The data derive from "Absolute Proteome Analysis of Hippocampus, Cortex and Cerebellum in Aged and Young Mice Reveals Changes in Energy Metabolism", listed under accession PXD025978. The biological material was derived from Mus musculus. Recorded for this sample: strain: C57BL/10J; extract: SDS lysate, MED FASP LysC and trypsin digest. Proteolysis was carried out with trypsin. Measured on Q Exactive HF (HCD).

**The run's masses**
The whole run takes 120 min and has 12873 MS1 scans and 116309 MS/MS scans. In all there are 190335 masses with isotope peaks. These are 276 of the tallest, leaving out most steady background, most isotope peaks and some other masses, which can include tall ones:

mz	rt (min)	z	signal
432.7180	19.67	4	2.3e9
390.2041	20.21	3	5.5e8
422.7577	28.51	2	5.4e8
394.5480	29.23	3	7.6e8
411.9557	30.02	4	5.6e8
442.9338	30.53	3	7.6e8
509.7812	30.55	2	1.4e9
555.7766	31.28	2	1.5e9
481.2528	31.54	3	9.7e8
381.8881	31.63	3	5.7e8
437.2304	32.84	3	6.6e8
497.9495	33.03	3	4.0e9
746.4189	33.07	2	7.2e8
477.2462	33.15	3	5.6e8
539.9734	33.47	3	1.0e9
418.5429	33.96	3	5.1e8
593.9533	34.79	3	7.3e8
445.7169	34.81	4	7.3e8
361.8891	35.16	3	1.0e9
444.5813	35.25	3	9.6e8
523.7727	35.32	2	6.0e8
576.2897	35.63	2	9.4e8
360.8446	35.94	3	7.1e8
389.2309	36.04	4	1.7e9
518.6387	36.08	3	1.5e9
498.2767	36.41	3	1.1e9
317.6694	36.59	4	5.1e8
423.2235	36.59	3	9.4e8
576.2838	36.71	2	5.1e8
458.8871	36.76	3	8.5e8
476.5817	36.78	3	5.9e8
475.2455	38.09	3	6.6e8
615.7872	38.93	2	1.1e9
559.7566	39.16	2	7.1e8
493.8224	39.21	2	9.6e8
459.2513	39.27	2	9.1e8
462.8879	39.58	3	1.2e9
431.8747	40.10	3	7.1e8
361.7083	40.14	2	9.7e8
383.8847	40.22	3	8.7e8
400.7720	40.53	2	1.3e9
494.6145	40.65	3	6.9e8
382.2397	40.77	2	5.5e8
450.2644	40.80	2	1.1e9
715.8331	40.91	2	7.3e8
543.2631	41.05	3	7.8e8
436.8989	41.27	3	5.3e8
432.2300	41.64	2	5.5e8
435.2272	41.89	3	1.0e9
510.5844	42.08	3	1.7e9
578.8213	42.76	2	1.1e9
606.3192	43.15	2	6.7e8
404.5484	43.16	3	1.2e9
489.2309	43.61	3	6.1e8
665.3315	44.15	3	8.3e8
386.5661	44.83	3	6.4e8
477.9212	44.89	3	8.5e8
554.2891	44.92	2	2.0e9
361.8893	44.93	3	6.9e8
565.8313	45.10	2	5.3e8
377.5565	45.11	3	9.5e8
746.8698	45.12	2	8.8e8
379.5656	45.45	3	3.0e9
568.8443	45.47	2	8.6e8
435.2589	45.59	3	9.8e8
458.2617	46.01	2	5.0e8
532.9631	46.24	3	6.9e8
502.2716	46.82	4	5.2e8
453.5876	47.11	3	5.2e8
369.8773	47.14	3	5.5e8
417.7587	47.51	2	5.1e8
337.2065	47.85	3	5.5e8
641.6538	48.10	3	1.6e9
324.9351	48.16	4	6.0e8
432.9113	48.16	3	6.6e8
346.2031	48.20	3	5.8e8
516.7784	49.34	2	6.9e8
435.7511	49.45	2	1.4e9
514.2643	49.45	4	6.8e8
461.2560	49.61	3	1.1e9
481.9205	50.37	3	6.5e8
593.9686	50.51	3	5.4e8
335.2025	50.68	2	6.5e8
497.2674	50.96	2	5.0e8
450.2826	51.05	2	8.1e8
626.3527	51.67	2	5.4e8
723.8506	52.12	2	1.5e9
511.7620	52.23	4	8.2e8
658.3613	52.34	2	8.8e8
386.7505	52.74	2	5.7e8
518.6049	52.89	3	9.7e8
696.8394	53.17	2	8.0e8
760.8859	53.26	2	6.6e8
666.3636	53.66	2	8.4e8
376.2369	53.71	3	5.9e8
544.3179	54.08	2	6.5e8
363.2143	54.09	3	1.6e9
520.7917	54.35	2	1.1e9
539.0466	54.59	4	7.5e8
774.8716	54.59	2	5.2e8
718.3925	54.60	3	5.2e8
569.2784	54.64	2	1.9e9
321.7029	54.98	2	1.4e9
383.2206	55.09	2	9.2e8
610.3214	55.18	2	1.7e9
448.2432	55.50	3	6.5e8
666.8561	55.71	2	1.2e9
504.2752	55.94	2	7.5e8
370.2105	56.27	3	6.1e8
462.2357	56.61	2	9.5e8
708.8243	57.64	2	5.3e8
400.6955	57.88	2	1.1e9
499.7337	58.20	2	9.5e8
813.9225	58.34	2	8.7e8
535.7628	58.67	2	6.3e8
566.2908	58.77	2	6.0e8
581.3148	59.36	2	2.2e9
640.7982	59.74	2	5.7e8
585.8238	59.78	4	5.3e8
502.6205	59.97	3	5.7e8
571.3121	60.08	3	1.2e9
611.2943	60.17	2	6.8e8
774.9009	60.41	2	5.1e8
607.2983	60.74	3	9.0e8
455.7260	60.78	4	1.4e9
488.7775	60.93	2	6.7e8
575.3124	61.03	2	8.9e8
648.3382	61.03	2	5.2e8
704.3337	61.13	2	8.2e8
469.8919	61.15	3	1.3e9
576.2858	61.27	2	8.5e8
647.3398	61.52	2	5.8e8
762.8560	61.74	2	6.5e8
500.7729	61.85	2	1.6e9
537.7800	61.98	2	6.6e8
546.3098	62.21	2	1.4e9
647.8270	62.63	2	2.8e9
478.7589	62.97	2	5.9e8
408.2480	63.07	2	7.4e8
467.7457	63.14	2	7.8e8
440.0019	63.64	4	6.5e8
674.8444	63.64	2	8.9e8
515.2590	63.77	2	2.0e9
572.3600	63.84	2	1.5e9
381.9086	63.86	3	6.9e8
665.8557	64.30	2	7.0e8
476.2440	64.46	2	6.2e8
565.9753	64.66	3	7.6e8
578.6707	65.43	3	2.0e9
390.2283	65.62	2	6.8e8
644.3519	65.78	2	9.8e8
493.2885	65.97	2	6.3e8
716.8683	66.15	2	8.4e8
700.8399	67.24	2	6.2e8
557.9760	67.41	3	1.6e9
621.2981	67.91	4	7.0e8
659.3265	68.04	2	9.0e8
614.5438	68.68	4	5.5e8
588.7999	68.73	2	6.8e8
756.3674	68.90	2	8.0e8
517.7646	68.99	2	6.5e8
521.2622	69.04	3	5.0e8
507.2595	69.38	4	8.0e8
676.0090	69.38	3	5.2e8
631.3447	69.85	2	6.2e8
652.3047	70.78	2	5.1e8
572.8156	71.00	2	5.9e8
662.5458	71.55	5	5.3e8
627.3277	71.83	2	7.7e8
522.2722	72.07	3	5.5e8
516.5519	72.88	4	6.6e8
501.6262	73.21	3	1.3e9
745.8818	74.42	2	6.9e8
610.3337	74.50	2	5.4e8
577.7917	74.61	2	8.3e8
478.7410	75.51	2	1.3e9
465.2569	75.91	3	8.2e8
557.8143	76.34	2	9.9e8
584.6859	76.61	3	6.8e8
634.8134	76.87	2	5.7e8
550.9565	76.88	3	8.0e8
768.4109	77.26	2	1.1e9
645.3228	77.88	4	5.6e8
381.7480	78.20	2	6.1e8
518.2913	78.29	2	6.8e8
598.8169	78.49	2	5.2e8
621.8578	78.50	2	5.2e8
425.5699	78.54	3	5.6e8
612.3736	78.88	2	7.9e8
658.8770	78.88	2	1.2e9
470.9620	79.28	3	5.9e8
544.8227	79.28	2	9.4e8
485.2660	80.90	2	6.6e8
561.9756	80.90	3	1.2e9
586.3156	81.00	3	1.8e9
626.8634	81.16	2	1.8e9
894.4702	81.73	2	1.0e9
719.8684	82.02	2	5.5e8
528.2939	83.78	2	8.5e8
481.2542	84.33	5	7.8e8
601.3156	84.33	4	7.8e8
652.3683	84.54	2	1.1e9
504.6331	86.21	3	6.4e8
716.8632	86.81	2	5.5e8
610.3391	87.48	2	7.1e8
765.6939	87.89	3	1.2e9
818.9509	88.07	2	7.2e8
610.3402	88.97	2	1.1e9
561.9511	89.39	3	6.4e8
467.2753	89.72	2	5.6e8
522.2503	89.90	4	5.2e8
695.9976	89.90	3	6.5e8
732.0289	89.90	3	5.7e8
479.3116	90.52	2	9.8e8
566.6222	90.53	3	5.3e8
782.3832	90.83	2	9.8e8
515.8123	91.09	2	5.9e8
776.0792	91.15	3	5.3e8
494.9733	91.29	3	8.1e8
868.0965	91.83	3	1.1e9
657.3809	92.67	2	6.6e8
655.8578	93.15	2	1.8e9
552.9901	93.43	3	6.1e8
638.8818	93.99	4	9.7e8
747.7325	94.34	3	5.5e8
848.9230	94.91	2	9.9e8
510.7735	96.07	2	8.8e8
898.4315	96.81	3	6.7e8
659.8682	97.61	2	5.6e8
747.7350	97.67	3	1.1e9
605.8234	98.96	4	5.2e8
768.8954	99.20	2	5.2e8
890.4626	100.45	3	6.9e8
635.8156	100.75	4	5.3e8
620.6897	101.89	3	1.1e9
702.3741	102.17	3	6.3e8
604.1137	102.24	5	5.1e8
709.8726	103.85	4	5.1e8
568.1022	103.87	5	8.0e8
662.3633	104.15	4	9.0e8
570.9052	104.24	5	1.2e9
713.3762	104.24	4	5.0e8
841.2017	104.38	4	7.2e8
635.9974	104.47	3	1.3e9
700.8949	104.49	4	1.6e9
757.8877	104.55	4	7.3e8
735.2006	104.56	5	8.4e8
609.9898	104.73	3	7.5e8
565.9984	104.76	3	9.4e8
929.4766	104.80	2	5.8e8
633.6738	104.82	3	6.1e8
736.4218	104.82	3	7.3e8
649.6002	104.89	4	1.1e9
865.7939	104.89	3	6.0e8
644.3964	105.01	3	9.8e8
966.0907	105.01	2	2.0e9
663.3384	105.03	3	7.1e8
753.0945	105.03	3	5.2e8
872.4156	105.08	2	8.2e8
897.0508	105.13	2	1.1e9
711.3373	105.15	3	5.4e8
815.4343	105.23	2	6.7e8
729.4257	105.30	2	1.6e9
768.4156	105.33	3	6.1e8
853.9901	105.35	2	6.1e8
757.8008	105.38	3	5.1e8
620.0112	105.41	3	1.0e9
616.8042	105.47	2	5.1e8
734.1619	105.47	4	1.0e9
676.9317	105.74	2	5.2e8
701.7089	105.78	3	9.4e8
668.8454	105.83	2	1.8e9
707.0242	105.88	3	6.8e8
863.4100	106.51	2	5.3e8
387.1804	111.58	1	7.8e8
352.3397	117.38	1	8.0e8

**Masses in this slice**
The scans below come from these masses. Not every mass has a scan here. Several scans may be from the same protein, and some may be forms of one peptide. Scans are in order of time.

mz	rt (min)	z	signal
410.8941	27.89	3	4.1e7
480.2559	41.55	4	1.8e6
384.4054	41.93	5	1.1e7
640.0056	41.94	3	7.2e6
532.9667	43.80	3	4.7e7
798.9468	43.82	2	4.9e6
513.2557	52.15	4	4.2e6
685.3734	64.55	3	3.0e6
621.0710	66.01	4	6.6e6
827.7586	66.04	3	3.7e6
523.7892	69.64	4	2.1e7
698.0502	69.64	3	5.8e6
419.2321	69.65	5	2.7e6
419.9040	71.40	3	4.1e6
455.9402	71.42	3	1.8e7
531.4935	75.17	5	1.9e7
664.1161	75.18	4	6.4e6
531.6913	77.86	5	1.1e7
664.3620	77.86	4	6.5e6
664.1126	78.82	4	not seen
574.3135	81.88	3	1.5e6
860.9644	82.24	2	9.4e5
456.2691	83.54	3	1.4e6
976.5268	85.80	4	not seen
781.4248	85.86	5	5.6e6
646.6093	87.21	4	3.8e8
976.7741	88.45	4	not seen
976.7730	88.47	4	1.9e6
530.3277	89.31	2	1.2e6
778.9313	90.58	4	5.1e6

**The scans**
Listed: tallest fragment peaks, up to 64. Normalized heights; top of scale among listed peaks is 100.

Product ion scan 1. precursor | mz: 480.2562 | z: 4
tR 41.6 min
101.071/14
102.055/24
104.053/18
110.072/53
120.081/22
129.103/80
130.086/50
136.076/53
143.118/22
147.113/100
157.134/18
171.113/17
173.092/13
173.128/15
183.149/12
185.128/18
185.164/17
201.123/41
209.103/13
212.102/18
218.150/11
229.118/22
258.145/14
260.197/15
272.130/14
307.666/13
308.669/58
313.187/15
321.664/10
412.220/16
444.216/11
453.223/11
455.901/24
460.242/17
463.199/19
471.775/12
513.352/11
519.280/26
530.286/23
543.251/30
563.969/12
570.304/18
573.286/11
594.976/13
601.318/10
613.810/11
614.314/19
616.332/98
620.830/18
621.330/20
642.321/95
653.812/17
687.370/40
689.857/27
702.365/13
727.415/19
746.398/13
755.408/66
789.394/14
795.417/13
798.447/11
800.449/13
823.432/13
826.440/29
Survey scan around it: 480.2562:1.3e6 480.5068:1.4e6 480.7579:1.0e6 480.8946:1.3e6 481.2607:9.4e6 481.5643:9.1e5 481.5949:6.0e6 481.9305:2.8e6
Fragment ions:
147.113,y1
218.150,y2
621.330,y12++
689.857,y13++
460.242,y13+++
746.398,y14++
530.286,y15+++
563.969,y16+++
229.118,b2
412.220,b12+++
129.103,y1-H2O
130.086,y1-NH3
201.123,a2
102.055,imm. E
104.053,imm. M
110.072,imm. H
Peptide call: VETPLHMAARAGHTEVAK
ID confidence: fairly confident
Could also be: nothing close
Source protein: Ankyrin-1 (Ank1, Q02357)

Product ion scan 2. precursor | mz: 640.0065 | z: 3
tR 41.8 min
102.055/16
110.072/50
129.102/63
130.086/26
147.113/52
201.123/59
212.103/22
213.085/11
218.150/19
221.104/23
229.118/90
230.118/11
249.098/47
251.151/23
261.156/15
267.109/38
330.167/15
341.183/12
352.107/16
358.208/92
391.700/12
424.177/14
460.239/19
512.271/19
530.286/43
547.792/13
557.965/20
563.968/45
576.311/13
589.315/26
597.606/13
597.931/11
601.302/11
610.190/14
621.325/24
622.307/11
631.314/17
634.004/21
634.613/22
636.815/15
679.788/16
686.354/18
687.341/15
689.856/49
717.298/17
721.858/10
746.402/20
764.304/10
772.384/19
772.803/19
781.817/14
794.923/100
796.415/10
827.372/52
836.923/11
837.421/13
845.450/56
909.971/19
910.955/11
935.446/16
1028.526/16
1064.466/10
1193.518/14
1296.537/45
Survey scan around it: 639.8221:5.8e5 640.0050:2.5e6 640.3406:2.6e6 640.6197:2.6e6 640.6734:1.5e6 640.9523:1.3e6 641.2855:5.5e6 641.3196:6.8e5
Same neutral mass as scan 1, in a different charge state and at about the same time. The peaks in common include scan 1's b2, y1, y2, y12++, y13++, y14++ and y16+++.
Fragment ions:
147.113,y1
218.150,y2
621.325,y12++
689.856,y13++
746.402,y14++
794.923,y15++
845.450,y16++
563.968,y16+++
909.971,y17++
229.118,b2
330.167,b3
589.315,b11++
686.354,b13++
129.102,y1-H2O
130.086,y1-NH3
530.286,y5-NH3
201.123,a2
634.004,precursor-H2O+++
251.151,internal-LH
102.055,imm. E
110.072,imm. H
Peptide call: VETPLHMAARAGHTEVAK
ID confidence: confident
Could also be: nothing close
Source protein: Ankyrin-1 (Ank1, Q02357)

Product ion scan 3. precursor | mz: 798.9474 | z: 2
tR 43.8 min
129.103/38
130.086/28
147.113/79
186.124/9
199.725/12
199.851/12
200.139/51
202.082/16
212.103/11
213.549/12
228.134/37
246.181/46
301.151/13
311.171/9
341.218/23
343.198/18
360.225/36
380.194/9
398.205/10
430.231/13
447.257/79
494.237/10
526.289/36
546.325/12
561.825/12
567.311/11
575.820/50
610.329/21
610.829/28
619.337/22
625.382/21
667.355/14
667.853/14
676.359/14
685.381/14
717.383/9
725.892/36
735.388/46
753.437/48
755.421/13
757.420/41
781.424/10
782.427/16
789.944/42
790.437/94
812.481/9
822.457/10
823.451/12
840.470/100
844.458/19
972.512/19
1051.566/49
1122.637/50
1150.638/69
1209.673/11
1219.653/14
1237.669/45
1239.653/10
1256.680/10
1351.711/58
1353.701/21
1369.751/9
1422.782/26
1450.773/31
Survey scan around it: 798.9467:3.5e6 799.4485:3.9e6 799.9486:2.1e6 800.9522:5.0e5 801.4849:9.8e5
Fragment ions:
147.113,y1
246.181,y2
360.225,y3
447.257,y4
546.325,y5
757.420,y7
844.458,y8
972.512,y10
1256.680,y12
1369.751,y13
685.381,y13++
228.134,b2
341.218,b3
625.382,b5
753.437,b7
840.470,b8
1051.566,b10
526.289,b10++
1150.638,b11
575.820,b11++
1237.669,b12
619.337,b12++
1351.711,b13
676.359,b13++
1450.773,b14
725.892,b14++
129.103,y1-H2O
130.086,y1-NH3
343.198,y3-NH3
430.231,y4-NH3
1239.653,y12-NH3
822.457,b8-H2O
823.451,b8-NH3
567.311,b11-NH3++
1219.653,b12-H2O
610.329,b12-H2O++
610.829,b12-NH3++
667.355,b13-H2O++
667.853,b13-NH3++
717.383,b14-NH3++
200.139,a2
1122.637,a11
1209.673,a12
1422.782,a14
789.944,precursor-H2O++
790.437,precursor-NH3++
202.082,internal-SN
212.103,internal-PN
301.151,internal-NVS
311.171,internal-PNV
398.205,internal-SPNV
Peptide call: NLLQRGASPNVSNVK
ID confidence: confident
Could also be: nothing close
Source protein: Ankyrin-1 (Ank1, Q02357)

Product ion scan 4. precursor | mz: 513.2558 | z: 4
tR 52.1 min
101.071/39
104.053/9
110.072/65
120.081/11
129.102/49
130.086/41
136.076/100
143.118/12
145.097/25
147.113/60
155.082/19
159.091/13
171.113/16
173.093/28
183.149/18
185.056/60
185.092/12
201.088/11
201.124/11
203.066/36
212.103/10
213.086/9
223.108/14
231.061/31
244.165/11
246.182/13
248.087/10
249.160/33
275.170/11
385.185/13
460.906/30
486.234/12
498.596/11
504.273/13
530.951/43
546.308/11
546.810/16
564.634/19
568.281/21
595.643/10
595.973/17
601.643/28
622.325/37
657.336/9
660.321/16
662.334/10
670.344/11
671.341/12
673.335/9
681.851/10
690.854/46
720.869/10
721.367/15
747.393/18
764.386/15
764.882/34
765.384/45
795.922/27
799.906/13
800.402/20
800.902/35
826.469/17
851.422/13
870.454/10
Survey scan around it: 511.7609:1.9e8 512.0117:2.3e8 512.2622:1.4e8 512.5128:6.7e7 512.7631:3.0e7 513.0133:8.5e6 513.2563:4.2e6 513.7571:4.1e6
Fragment ions:
147.113,y1
246.182,y2
622.325,y12++
690.854,y13++
460.906,y13+++
747.393,y14++
498.596,y14+++
795.922,y15++
530.951,y15+++
564.634,y16+++
231.061,b2
129.102,y1-H2O
130.086,y1-NH3
681.851,y13-H2O++
203.066,a2
101.071,imm. Q
104.053,imm. M
110.072,imm. H
Peptide call: DDQTPLHCAARIGHTGMVK
ID confidence: fairly confident
Could also be: nothing close
Source protein: Ankyrin-1 (Ank1, Q02357)

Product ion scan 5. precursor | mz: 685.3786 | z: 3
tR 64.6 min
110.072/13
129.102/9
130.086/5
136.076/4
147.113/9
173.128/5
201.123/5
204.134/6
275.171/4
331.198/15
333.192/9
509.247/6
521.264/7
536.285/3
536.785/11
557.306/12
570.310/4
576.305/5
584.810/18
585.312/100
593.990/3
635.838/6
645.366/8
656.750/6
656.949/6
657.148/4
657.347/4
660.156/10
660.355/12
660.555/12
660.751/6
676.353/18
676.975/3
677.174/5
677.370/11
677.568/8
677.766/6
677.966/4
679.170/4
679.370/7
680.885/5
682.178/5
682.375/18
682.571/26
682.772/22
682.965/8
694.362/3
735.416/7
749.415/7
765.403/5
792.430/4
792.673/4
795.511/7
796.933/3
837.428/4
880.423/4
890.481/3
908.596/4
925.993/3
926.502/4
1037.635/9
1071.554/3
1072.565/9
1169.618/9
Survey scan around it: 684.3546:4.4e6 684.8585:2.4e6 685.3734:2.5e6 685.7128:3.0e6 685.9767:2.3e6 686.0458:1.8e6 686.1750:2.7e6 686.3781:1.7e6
Fragment ions:
147.113,y1
204.134,y2
275.171,y3
557.306,y6
694.362,y7
765.403,y8
880.423,y9
509.247,y10++
795.511,b7
908.596,b8
1037.635,b9
645.366,b11++
680.885,b12++
749.415,b13++
890.481,b16++
925.993,b17++
129.102,y1-H2O
130.086,y1-NH3
679.370,precursor-H2O+++
110.072,imm. H
926.502,b17++ isotope
Peptide call: VRLAELLLEHDAHPNAAGK
ID confidence: confident
Could also be: nothing close
Source protein: Ankyrin-1 (Ank1, Q02357)

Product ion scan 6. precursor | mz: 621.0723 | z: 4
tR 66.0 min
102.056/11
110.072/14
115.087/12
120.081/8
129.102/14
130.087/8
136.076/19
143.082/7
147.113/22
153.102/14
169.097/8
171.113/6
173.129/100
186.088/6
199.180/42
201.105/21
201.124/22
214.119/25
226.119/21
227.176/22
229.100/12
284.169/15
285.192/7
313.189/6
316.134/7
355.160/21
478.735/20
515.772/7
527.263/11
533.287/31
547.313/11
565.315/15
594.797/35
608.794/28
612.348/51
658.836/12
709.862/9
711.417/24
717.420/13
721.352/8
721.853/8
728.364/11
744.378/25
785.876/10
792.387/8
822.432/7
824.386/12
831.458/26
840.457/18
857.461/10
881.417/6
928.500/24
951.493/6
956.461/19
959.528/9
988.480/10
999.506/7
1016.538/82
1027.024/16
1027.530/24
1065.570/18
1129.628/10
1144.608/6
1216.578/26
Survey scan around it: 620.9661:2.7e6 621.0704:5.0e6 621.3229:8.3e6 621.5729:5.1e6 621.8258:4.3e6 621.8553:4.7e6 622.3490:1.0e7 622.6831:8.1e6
Fragment ions:
147.113,y1
284.169,y2
612.348,y6
711.417,y7
840.457,y8
1065.570,y10
533.287,y10++
1027.024,y19++
201.124,b2
999.506,b19++
129.102,y1-H2O
130.087,y1-NH3
951.493,y9-NH3
173.129,a2
313.189,internal-VVN
316.134,internal-PMS
355.160,internal-PQE
102.056,imm. E
110.072,imm. H
136.076,imm. Y
1027.530,y19++ isotope
Peptide call: SLPMSVVNRGDPYPQEVGATVHK
ID confidence: fairly confident
Could also be: nothing close
Source protein: Ferrochelatase, mitochondrial (Fech, P22315)

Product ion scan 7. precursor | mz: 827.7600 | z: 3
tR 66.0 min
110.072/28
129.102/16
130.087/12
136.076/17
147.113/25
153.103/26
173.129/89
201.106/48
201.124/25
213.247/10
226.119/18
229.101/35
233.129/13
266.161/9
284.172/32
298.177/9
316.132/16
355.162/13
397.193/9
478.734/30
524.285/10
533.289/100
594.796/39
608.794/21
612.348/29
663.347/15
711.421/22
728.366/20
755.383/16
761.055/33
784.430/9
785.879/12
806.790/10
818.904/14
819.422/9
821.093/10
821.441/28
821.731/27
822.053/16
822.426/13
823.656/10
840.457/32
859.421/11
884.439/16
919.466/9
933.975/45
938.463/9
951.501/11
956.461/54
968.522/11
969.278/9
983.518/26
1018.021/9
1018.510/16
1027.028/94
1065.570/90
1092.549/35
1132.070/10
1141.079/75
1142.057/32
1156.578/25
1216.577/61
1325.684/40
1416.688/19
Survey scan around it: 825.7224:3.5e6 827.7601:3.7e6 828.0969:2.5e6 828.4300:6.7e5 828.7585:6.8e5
The same neutral mass as scan 6, at another charge and at about the same time. Recurring here: that scan's y1, y2, y6, y7, y8, y10, y10++ and y19++.
Fragment ions:
147.113,y1
284.172,y2
612.348,y6
711.421,y7
840.457,y8
968.522,y9
1065.570,y10
533.289,y10++
1325.684,y12
663.347,y12++
884.439,y16++
933.975,y17++
983.518,y18++
1027.028,y19++
1092.549,y20++
1141.079,y21++
761.055,y21+++
201.124,b2
298.177,b3
1156.578,b11
1416.688,b13
129.102,y1-H2O
130.087,y1-NH3
266.161,y2-H2O
524.285,y10-H2O++
818.904,y15-NH3++
1018.021,y19-H2O++
1018.510,y19-NH3++
1132.070,y21-H2O++
173.129,a2
201.106,internal-PM-CO
226.119,internal-PQ
229.101,internal-PM
316.132,internal-PMS
355.162,internal-PQE
110.072,imm. H
136.076,imm. Y
Peptide call: SLPMSVVNRGDPYPQEVGATVHK
ID confidence: confident
Could also be: nothing close
Source protein: Ferrochelatase, mitochondrial (Fech, P22315)

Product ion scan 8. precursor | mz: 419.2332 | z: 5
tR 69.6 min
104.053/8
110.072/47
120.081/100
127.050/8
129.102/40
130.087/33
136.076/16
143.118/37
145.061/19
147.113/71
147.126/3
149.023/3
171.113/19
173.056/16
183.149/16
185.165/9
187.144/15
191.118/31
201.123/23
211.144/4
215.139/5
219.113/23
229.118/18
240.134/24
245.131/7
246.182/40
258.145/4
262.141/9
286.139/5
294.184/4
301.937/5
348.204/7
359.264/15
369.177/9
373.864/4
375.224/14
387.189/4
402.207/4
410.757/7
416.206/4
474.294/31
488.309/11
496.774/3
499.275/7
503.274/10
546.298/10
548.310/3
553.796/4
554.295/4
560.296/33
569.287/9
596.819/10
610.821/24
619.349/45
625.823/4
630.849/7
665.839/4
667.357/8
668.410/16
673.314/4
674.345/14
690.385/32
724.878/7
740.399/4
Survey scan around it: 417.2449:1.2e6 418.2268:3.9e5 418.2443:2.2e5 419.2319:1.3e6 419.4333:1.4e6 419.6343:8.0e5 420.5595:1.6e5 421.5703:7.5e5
Fragment ions:
147.113,y1
246.182,y2
359.264,y3
474.294,y4
499.275,y13+++
173.056,b2
286.139,b3
387.189,b4
129.102,y1-H2O
130.087,y1-NH3
369.177,b4-H2O
145.061,a2
258.145,a3
348.204,internal-PLH
110.072,imm. H
Peptide call: N[+0.9840]GLTPLHVAVHHNNLDIVK
ID confidence: fairly confident
Could also be: nothing close
Source protein: Ankyrin-1 (Ank1, Q02357)

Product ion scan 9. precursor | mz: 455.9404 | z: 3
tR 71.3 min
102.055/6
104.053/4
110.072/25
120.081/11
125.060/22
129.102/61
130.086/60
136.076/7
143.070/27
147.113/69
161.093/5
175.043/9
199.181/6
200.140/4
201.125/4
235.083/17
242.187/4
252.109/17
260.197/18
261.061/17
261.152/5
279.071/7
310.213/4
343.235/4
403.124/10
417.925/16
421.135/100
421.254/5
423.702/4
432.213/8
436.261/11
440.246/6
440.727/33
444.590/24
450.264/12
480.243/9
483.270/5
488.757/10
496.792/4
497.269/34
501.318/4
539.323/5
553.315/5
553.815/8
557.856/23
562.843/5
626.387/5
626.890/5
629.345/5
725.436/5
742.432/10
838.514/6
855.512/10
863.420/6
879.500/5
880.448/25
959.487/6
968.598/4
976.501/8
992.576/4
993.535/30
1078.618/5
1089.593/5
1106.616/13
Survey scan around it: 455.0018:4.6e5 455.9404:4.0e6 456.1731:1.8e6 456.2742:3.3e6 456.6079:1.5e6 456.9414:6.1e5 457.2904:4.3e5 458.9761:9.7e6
Fragment ions:
147.113,y1
260.197,y2
501.318,y8++
557.856,y9++
626.387,y10++
417.925,y10+++
252.109,b2
261.152,b4++
880.448,b7
440.727,b7++
993.535,b8
497.269,b8++
1106.616,b9
553.815,b9++
129.102,y1-H2O
130.086,y1-NH3
242.187,y2-H2O
235.083,b2-NH3
863.420,b7-NH3
432.213,b7-NH3++
976.501,b8-NH3
488.757,b8-NH3++
1089.593,b9-NH3
1078.618,a9
450.264,precursor-NH3+++
102.055,imm. E
104.053,imm. M
110.072,imm. H
626.890,y10++ isotope
Peptide call: NHIRVMELLLK
ID confidence: confident
Could also be: nothing close
Source protein: Ankyrin-1 (Ank1, Q02357)

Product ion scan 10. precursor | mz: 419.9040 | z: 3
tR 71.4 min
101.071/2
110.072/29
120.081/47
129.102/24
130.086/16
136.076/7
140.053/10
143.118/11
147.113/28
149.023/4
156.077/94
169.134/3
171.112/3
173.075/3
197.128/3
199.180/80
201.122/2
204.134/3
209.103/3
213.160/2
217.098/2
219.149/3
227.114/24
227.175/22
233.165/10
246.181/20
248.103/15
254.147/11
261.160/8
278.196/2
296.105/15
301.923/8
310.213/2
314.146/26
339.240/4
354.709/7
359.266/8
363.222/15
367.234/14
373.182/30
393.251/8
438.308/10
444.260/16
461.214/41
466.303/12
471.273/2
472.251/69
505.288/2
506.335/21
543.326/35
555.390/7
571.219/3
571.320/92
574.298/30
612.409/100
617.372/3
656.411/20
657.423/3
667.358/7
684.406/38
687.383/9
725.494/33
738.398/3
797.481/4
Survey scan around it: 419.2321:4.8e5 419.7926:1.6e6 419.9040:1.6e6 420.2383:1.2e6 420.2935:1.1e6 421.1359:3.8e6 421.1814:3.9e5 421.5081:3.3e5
Fragment ions:
156.077,y1
227.114,y2
314.146,y3
461.214,y4
574.298,y5
687.383,y6
373.182,b3
472.251,b4
571.320,b5
684.406,b6
797.481,b7
209.103,y2-H2O
543.326,a5
656.411,a6
199.180,internal-IL-CO
213.160,internal-VI
227.175,internal-IL
233.165,internal-LF-CO
261.160,internal-LF
110.072,imm. H
120.081,imm. F
Peptide call: RSEVVILFSAH
ID confidence: confident
Could also be: nothing close
Source protein: Ferrochelatase, mitochondrial (Fech, P22315)

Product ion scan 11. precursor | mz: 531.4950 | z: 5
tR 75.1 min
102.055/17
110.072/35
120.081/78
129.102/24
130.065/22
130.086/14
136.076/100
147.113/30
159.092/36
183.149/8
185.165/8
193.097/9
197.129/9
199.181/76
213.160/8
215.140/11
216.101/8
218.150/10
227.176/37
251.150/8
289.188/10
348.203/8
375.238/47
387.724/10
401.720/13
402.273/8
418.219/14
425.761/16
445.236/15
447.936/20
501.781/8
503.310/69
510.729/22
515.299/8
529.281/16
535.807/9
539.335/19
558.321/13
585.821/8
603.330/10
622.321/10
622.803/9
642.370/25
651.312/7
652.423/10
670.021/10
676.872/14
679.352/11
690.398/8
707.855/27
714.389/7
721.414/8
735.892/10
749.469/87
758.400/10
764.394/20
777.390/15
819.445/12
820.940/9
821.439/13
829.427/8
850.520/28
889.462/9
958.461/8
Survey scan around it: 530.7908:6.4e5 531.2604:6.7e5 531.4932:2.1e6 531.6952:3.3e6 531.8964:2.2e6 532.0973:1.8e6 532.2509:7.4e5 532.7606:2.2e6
Fragment ions:
147.113,y1
218.150,y2
289.188,y3
402.273,y4
539.335,y5
652.423,y6
749.469,y7
375.238,y7++
850.520,y8
425.761,y8++
535.807,y10++
227.176,b2
558.321,b11++
642.370,b13++
820.940,b16++
129.102,y1-H2O
130.086,y1-NH3
199.181,a2
251.150,internal-LH
348.203,internal-PLH
110.072,imm. H
136.076,imm. Y
159.092,imm. W
821.439,b16++ isotope
Peptide call: LLLPRGGSPHSPAWNGYTPLHIAAK
ID confidence: confident
Could also be: nothing close
Source protein: Ankyrin-1 (Ank1, Q02357)

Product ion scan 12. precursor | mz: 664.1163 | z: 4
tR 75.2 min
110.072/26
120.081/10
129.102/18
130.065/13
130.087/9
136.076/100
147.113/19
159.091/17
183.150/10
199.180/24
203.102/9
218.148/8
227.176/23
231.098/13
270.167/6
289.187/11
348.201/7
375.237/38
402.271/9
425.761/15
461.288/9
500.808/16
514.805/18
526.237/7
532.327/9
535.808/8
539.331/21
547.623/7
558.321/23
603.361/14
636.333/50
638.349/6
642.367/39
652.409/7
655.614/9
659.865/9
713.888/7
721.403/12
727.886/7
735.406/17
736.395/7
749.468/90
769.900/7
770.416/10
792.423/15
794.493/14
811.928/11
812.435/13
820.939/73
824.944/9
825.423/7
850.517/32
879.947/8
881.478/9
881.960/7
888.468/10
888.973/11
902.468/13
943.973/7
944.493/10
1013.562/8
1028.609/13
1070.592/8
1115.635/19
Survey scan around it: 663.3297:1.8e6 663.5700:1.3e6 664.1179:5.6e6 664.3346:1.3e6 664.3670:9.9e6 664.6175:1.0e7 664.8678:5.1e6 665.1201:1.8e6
The same neutral mass as scan 11, at another charge and at about the same time. Recurring here: scan 11's y4, y5, y6, y7, y7++, y8, y8++ and y10++.
Fragment ions:
147.113,y1
218.148,y2
289.187,y3
402.271,y4
539.331,y5
270.167,y5++
652.409,y6
749.468,y7
375.237,y7++
850.517,y8
425.761,y8++
1070.592,y10
535.808,y10++
769.900,y14++
881.960,y16++
227.176,b2
794.493,b8
1028.609,b10
514.805,b10++
1115.635,b11
558.321,b11++
642.367,b13++
735.406,b14++
792.423,b15++
820.939,b16++
547.623,b16+++
902.468,b17++
129.102,y1-H2O
130.087,y1-NH3
811.928,b16-H2O++
812.435,b16-NH3++
944.493,b18-NH3++
199.180,a2
659.865,precursor-NH3++++
348.201,internal-PLH
461.288,internal-PLHI
532.327,internal-PLHIA
603.361,internal-PLHIAA
110.072,imm. H
136.076,imm. Y
159.091,imm. W
Peptide call: LLLPRGGSPHSPAWNGYTPLHIAAK
ID confidence: confident
Could also be: nothing close
Source protein: Ankyrin-1 (Ank1, Q02357)

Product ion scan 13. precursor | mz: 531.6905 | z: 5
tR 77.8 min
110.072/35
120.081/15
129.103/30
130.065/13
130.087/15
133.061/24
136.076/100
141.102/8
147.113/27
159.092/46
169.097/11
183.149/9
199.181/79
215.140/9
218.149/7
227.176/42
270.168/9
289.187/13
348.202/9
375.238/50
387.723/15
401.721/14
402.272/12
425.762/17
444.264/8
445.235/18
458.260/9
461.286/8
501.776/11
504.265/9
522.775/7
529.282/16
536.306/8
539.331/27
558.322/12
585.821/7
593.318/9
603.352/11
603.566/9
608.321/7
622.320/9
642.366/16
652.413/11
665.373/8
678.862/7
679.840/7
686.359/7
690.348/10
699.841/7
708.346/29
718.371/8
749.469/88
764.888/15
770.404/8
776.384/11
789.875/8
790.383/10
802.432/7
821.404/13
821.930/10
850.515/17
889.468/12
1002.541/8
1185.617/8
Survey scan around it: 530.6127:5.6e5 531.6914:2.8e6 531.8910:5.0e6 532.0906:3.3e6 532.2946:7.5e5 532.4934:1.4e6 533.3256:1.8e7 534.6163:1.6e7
Compared with scan 11, this peptide measures about 0.98 Da heavier. The peaks in common include that scan's y3, y4, y5, y6, y7, y7++, y8 and y8++.
Fragment ions:
147.113,y1
218.149,y2
289.187,y3
402.272,y4
539.331,y5
270.168,y5++
652.413,y6
749.469,y7
375.238,y7++
850.515,y8
425.762,y8++
593.318,y11++
686.359,y12++
770.404,y14++
227.176,b2
558.322,b11++
642.366,b13++
129.103,y1-H2O
130.087,y1-NH3
199.181,a2
141.102,internal-PA-CO
169.097,internal-PA
348.202,internal-PLH
461.286,internal-PLHI
110.072,imm. H
136.076,imm. Y
159.092,imm. W
Peptide call: LLLPRGGSPHSPAWN[+0.9840]GYTPLHIAAK
ID confidence: fairly confident
Could also be: nothing close
Source protein: Ankyrin-1 (Ank1, Q02357)

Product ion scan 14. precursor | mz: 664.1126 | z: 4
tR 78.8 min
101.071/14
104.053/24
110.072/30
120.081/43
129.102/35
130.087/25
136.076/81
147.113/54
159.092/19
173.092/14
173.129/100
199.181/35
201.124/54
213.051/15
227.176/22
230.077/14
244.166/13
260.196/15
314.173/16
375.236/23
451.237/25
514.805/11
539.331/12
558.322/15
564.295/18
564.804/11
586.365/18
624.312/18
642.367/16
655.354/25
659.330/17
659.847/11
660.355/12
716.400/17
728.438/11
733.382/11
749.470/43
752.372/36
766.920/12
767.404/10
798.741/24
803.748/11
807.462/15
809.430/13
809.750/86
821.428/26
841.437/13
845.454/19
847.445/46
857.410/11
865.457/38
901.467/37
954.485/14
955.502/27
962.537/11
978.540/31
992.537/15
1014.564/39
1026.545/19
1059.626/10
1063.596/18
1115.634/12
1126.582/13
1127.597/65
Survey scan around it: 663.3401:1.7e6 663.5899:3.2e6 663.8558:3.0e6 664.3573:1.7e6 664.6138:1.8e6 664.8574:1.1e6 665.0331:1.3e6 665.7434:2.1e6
Same precursor as scan 12, but 4 min later. The peaks in common include scan 12's b10++, b11, b11++, b13++, y1, y5, y7 and y7++.
Fragment ions:
147.113,y1
539.331,y5
749.470,y7
375.236,y7++
227.176,b2
514.805,b10++
1115.634,b11
558.322,b11++
642.367,b13++
1126.582,b21++
129.102,y1-H2O
130.087,y1-NH3
201.124,y2-NH3
199.181,a2
110.072,imm. H
136.076,imm. Y
159.092,imm. W
Peptide call: LLLPRGGSPHSPAWNGYTPLHIAAK
ID confidence: fairly confident
Could also be: nothing close
Source protein: Ankyrin-1 (Ank1, Q02357)

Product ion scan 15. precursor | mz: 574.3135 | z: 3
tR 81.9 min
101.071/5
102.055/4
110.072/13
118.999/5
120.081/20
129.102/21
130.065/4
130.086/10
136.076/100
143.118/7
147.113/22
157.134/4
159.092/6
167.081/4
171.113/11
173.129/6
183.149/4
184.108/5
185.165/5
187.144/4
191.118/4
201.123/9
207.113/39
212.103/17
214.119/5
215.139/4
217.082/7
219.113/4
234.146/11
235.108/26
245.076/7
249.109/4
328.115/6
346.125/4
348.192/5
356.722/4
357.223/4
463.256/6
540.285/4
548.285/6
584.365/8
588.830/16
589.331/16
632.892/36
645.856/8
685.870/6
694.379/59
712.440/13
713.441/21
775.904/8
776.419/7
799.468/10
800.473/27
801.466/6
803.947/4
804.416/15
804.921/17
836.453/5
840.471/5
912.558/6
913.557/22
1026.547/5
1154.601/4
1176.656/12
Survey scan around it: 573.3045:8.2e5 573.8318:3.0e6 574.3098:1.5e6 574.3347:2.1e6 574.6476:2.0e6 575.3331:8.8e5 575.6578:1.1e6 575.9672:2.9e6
Fragment ions:
147.113,y1
234.146,y2
548.285,y4
1176.656,y9
588.830,y9++
645.856,y10++
694.379,y11++
463.256,y11+++
775.904,y12++
804.416,y13++
171.113,b2
129.102,y1-H2O
130.086,y1-NH3
685.870,y11-NH3++
143.118,a2
101.071,imm. Q
136.076,imm. Y
159.092,imm. W
589.331,y9++ isotope
804.921,y13++ isotope
Peptide call: LGYPNPYRLVWQSK
ID confidence: confident
Could also be: nothing close
Source protein: Ferrochelatase, mitochondrial (Fech, P22315)
Likely co-fragmented peptide: SFLSPNQILK [z=2] - b2 235.108, b3 348.192, y6 712.440, y7 799.468, y8 912.558

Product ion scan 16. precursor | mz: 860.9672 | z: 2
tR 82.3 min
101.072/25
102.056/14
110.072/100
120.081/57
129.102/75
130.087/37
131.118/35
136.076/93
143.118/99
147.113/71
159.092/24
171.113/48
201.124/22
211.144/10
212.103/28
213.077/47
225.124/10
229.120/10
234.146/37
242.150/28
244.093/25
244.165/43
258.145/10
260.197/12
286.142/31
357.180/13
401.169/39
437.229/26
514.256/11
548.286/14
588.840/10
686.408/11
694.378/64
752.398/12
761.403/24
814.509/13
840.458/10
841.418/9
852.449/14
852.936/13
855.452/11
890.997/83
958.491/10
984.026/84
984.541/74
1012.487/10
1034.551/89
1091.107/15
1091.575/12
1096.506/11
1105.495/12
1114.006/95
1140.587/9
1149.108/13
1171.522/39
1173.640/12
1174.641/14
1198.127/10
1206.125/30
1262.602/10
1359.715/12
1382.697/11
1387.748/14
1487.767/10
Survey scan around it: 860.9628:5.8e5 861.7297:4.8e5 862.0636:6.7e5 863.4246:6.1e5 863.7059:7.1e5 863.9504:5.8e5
Same neutral mass as scan 15, at another charge and at about the same time. Recurring here: scan 15's b2, y1, y2, y4 and y11++.
Fragment ions:
147.113,y1
234.146,y2
548.286,y4
1387.748,y11
694.378,y11++
171.113,b2
1173.640,b10
1359.715,b11
1487.767,b12
129.102,y1-H2O
130.087,y1-NH3
143.118,a2
852.449,precursor-NH3++
101.072,imm. Q
136.076,imm. Y
159.092,imm. W
1174.641,b10 isotope
Peptide call: LGYPNPYRLVWQSK
ID confidence: confident
Could also be: nothing close
Source protein: Ferrochelatase, mitochondrial (Fech, P22315)

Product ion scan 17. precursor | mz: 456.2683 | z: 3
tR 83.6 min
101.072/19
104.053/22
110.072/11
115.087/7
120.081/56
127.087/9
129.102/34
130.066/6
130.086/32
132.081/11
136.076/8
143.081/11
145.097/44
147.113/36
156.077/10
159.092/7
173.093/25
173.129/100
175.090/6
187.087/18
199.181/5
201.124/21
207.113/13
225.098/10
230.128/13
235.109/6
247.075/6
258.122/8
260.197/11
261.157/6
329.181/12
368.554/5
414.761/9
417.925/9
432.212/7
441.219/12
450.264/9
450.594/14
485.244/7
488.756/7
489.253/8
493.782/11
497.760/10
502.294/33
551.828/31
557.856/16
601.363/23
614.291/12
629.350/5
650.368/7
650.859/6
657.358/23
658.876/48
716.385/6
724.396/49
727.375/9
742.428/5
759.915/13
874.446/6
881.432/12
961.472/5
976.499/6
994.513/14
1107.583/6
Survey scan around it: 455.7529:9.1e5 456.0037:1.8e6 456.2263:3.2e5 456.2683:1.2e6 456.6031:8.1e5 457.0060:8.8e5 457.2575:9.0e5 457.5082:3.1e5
Compared with scan 9, the neutral mass is about 0.98 Da heavier. Shared peaks include that scan's y1, y2, y9++ and y10+++. Shifted by that mass, divided by the ion's charge: that scan's b7 to 881.432, b7++ to 441.219, b8 to 994.513, b8++ to 497.760.
Fragment ions:
147.113,y1
260.197,y2
557.856,y9++
417.925,y10+++
881.432,b7
441.219,b7++
994.513,b8
497.760,b8++
129.102,y1-H2O
130.086,y1-NH3
432.212,b7-H2O++
976.499,b8-H2O
488.756,b8-H2O++
489.253,b8-NH3++
225.098,a2
450.264,precursor-H2O+++
450.594,precursor-NH3+++
104.053,imm. M
110.072,imm. H
Peptide call: N[+0.9840]HIRVMELLLK
ID confidence: confident
Could also be: nothing close
Source protein: Ankyrin-1 (Ank1, Q02357)

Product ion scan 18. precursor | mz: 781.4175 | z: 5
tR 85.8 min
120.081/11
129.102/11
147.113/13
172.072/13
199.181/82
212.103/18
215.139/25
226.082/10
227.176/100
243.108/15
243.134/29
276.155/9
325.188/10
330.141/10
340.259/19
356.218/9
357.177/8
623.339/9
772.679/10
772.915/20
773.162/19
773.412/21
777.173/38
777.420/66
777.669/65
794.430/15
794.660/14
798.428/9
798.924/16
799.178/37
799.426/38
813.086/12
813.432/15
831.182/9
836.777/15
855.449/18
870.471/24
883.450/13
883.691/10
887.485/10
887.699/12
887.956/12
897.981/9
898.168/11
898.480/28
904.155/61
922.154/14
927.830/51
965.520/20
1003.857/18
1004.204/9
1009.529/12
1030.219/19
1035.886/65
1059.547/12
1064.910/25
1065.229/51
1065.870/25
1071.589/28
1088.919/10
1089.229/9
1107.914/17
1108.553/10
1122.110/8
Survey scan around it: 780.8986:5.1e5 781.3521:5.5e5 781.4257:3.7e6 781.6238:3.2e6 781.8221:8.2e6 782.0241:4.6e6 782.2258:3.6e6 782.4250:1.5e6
Fragment ions:
147.113,y1
276.155,y2
897.981,y17++
1071.589,y20++
1122.110,y21++
870.471,y25+++
904.155,y26+++
927.830,y27+++
965.520,y28+++
1035.886,y30+++
227.176,b2
340.259,b3
798.428,b8
1009.529,b10
836.777,b25+++
129.102,y1-H2O
623.339,b6-NH3
199.181,a2
243.108,internal-NGA
325.188,internal-PNL
330.141,internal-NGAS
356.218,internal-LLE
357.177,internal-LEN
Peptide call: LLLENGASPNLATTAGHTPLHTAAREGHVDTALALLEK
ID confidence: fairly confident
Could also be: nothing close
Source protein: Ankyrin-1 (Ank1, Q02357)

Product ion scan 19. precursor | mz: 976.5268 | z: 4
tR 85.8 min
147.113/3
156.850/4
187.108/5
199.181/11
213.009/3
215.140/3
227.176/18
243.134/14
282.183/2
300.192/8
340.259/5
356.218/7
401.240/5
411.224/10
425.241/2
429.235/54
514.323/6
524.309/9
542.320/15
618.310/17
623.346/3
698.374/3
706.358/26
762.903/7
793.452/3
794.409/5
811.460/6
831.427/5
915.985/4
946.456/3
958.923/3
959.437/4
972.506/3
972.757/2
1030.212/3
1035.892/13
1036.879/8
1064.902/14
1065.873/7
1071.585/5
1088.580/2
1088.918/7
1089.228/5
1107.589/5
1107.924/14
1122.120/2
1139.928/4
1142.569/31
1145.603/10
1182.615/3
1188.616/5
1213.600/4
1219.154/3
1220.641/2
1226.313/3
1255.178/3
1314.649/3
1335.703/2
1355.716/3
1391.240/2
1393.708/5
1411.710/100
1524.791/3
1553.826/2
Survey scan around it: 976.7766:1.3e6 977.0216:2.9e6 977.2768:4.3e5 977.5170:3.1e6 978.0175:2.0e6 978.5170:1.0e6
Same neutral mass as scan 18, at another charge and at about the same time. Recurring here: scan 18's b2, b3, y1, y20++, y21++ and y30+++.
Fragment ions:
147.113,y1
698.374,y13++
1071.585,y20++
1122.120,y21++
1219.154,y23++
1355.716,y26++
1391.240,y27++
1035.892,y30+++
1064.902,y31+++
1088.580,y32+++
1107.589,y33+++
1145.603,y34+++
1188.616,y35+++
1226.313,y36+++
227.176,b2
340.259,b3
623.346,b6-NH3
199.181,a2
1088.918,y32+++ isotope
1107.924,y33+++ isotope
Peptide call: LLLENGASPNLATTAGHTPLHTAAREGHVDTALALLEK
ID confidence: fairly confident
Could also be: nothing close
Source protein: Ankyrin-1 (Ank1, Q02357)

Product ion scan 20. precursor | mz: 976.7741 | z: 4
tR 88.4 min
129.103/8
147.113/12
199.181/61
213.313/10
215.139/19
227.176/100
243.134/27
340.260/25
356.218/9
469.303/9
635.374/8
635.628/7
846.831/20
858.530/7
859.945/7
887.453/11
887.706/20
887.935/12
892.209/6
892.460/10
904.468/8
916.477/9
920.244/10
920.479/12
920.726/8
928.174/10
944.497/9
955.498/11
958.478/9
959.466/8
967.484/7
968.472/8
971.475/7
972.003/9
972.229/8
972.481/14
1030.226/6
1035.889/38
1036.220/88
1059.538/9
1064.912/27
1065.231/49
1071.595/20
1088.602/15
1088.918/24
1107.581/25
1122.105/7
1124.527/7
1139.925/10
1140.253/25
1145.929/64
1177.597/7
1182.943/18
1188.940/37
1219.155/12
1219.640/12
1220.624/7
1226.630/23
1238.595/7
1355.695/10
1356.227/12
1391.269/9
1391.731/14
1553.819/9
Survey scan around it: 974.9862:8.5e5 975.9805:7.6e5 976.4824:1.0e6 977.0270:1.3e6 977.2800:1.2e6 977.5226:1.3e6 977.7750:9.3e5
Fragment ions:
147.113,y1
858.530,y8
1071.595,y20++
1122.105,y21++
1219.155,y23++
1553.819,y30++
1036.220,y30+++
1065.231,y31+++
1088.918,y32+++
1145.929,y34+++
1188.940,y35+++
1226.630,y36+++
227.176,b2
340.260,b3
469.303,b4
129.103,y1-H2O
1177.597,b12-NH3
199.181,a2
215.139,internal-LE-CO
243.134,internal-LE
356.218,internal-LLE
Peptide call: LLLENGASPN[+0.9840]LATTAGHTPLHTAAREGHVDTALALLEK
ID confidence: doubtful
Could also be: LLLEN[+0.9840]GASPNLATTAGHTPLHTAAREGHVDTALALLEK (doubtful)
The doubt is over which residue is modified.
Source protein: Ankyrin-1 (Ank1, Q02357), if the peptide is right

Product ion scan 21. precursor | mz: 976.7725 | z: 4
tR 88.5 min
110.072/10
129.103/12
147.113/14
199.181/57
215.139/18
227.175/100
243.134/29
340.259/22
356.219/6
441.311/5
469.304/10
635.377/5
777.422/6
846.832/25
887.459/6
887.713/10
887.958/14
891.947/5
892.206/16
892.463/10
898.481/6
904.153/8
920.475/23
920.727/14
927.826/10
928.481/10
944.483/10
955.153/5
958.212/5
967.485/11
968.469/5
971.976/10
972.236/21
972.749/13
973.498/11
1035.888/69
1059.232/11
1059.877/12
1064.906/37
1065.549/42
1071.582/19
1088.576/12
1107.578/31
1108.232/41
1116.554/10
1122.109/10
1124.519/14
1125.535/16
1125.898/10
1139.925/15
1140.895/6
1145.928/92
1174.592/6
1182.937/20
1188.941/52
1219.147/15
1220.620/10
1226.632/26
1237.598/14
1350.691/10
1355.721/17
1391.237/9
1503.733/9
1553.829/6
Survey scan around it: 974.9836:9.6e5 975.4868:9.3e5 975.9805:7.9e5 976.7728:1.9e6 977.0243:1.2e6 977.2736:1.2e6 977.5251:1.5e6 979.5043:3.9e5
Relative to scan 19, the neutral mass is about 0.98 Da heavier. Shared peaks include that scan's y21++, y23++, y26++, y27++, y30+++, y31+++, y32+++ and y33+++. Moved by the same mass, divided by the ion's charge: scan 19's y34+++ to 1145.928, y35+++ to 1188.941, y36+++ to 1226.632.
Fragment ions:
147.113,y1
1071.582,y20++
1122.109,y21++
1219.147,y23++
1355.721,y26++
904.153,y26+++
1391.237,y27++
927.826,y27+++
1035.888,y30+++
1064.906,y31+++
1088.576,y32+++
1107.578,y33+++
1145.928,y34+++
1188.941,y35+++
1226.632,y36+++
227.175,b2
340.259,b3
469.304,b4
129.103,y1-H2O
199.181,a2
441.311,a4
215.139,internal-LE-CO
243.134,internal-LE
356.219,internal-LLE
110.072,imm. H
Peptide call: LLLEN[+0.9840]GASPNLATTAGHTPLHTAAREGHVDTALALLEK
ID confidence: tentative
Could also be: LLLENGASPN[+0.9840]LATTAGHTPLHTAAREGHVDTALALLEK (doubtful)
The doubt is over which residue is modified.
Source protein: Ankyrin-1 (Ank1, Q02357)

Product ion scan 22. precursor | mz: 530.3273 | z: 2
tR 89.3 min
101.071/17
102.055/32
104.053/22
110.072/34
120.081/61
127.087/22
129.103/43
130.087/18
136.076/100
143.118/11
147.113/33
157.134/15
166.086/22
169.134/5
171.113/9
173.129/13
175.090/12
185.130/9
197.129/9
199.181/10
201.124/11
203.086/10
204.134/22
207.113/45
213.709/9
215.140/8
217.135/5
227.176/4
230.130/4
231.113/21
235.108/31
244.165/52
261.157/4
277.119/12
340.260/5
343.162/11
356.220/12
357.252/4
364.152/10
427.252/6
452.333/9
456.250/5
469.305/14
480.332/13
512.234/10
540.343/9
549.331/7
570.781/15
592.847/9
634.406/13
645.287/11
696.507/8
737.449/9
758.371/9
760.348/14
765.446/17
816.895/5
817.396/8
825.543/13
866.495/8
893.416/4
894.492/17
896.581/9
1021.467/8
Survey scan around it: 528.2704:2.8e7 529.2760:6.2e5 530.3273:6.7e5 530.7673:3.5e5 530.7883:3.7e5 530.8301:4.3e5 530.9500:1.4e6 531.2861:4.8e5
Fragment ions:
147.113,y1
244.165,y2
357.252,y3
696.507,y6
825.543,y7
896.581,y8
235.108,b2
364.152,b3
129.103,y1-H2O
130.087,y1-NH3
207.113,a2
340.260,internal-LLL
356.220,internal-ELL
427.252,internal-AELL
469.305,internal-ELLL
102.055,imm. E
136.076,imm. Y
Peptide call: YAELLLIPK
ID confidence: confident
Could also be: nothing close
Source protein: HECT-type E3 ubiquitin transferase (Herc1, E9PZP8)

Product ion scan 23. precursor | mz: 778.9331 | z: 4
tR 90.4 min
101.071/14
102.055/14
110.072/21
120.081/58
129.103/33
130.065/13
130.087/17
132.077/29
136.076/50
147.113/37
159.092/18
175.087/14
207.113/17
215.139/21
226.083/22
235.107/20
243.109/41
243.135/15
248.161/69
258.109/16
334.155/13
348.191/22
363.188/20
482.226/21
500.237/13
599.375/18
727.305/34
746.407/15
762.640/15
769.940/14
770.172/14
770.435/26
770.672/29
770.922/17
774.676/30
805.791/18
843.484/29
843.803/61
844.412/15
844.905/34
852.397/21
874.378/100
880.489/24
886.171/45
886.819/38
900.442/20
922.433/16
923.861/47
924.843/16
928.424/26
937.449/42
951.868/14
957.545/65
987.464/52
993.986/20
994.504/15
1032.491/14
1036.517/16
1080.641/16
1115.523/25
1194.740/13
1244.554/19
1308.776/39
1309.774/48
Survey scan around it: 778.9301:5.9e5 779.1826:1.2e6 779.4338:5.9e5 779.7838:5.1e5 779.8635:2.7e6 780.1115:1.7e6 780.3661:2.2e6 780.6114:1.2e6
Fragment ions: no ion series assigned
Peptide call: no peptide assigned

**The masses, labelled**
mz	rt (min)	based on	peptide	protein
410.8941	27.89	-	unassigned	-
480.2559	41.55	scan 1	VETPLHMAARAGHTEVAK	Ank1
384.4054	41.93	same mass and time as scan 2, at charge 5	VETPLHMAARAGHTEVAK	Ank1
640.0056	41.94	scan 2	VETPLHMAARAGHTEVAK	Ank1
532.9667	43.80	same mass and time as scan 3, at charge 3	NLLQRGASPNVSNVK	Ank1
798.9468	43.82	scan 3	NLLQRGASPNVSNVK	Ank1
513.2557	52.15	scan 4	DDQTPLHCAARIGHTGMVK	Ank1
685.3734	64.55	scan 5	VRLAELLLEHDAHPNAAGK	Ank1
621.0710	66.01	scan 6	SLPMSVVNRGDPYPQEVGATVHK	Fech
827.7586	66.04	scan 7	SLPMSVVNRGDPYPQEVGATVHK	Fech
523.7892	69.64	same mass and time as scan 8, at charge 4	N[+0.9840]GLTPLHVAVHHNNLDIVK	Ank1
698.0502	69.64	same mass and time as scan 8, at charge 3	N[+0.9840]GLTPLHVAVHHNNLDIVK	Ank1
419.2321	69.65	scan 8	N[+0.9840]GLTPLHVAVHHNNLDIVK	Ank1
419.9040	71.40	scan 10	RSEVVILFSAH	Fech
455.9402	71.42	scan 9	NHIRVMELLLK	Ank1
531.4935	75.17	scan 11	LLLPRGGSPHSPAWNGYTPLHIAAK	Ank1
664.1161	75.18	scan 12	LLLPRGGSPHSPAWNGYTPLHIAAK	Ank1
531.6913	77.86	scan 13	LLLPRGGSPHSPAWN[+0.9840]GYTPLHIAAK	Ank1
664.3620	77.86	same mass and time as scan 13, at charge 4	LLLPRGGSPHSPAWN[+0.9840]GYTPLHIAAK	Ank1
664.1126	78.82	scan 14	LLLPRGGSPHSPAWNGYTPLHIAAK	Ank1
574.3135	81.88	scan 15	LGYPNPYRLVWQSK	Fech
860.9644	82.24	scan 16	LGYPNPYRLVWQSK	Fech
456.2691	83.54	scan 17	N[+0.9840]HIRVMELLLK	Ank1
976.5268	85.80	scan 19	LLLENGASPNLATTAGHTPLHTAAREGHVDTALALLEK	Ank1
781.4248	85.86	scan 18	LLLENGASPNLATTAGHTPLHTAAREGHVDTALALLEK	Ank1
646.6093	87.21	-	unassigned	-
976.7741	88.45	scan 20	LLLENGASPN[+0.9840]LATTAGHTPLHTAAREGHVDTALALLEK (only a guess)	Ank1, if the peptide is right
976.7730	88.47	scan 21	LLLEN[+0.9840]GASPNLATTAGHTPLHTAAREGHVDTALALLEK (site uncertain)	Ank1
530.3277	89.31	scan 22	YAELLLIPK	Herc1
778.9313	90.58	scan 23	unassigned	-

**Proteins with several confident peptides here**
- Scans 1, 2, 3, 4, 5, 8, 9, 11, 12, 13, 14, 17, 18, 19 and 21: 8 peptides of Ankyrin-1 (Ank1, Q02357). These scans cover residues 378-388, 418-450, 465-521 and 545-607 of its 1862 residues. Scan 20 may belong here too.
- Scans 6, 7, 10, 15 and 16: 3 peptides of Ferrochelatase, mitochondrial (Fech, P22315). These scans cover residues 252-285 and 290-303 of its 422 residues.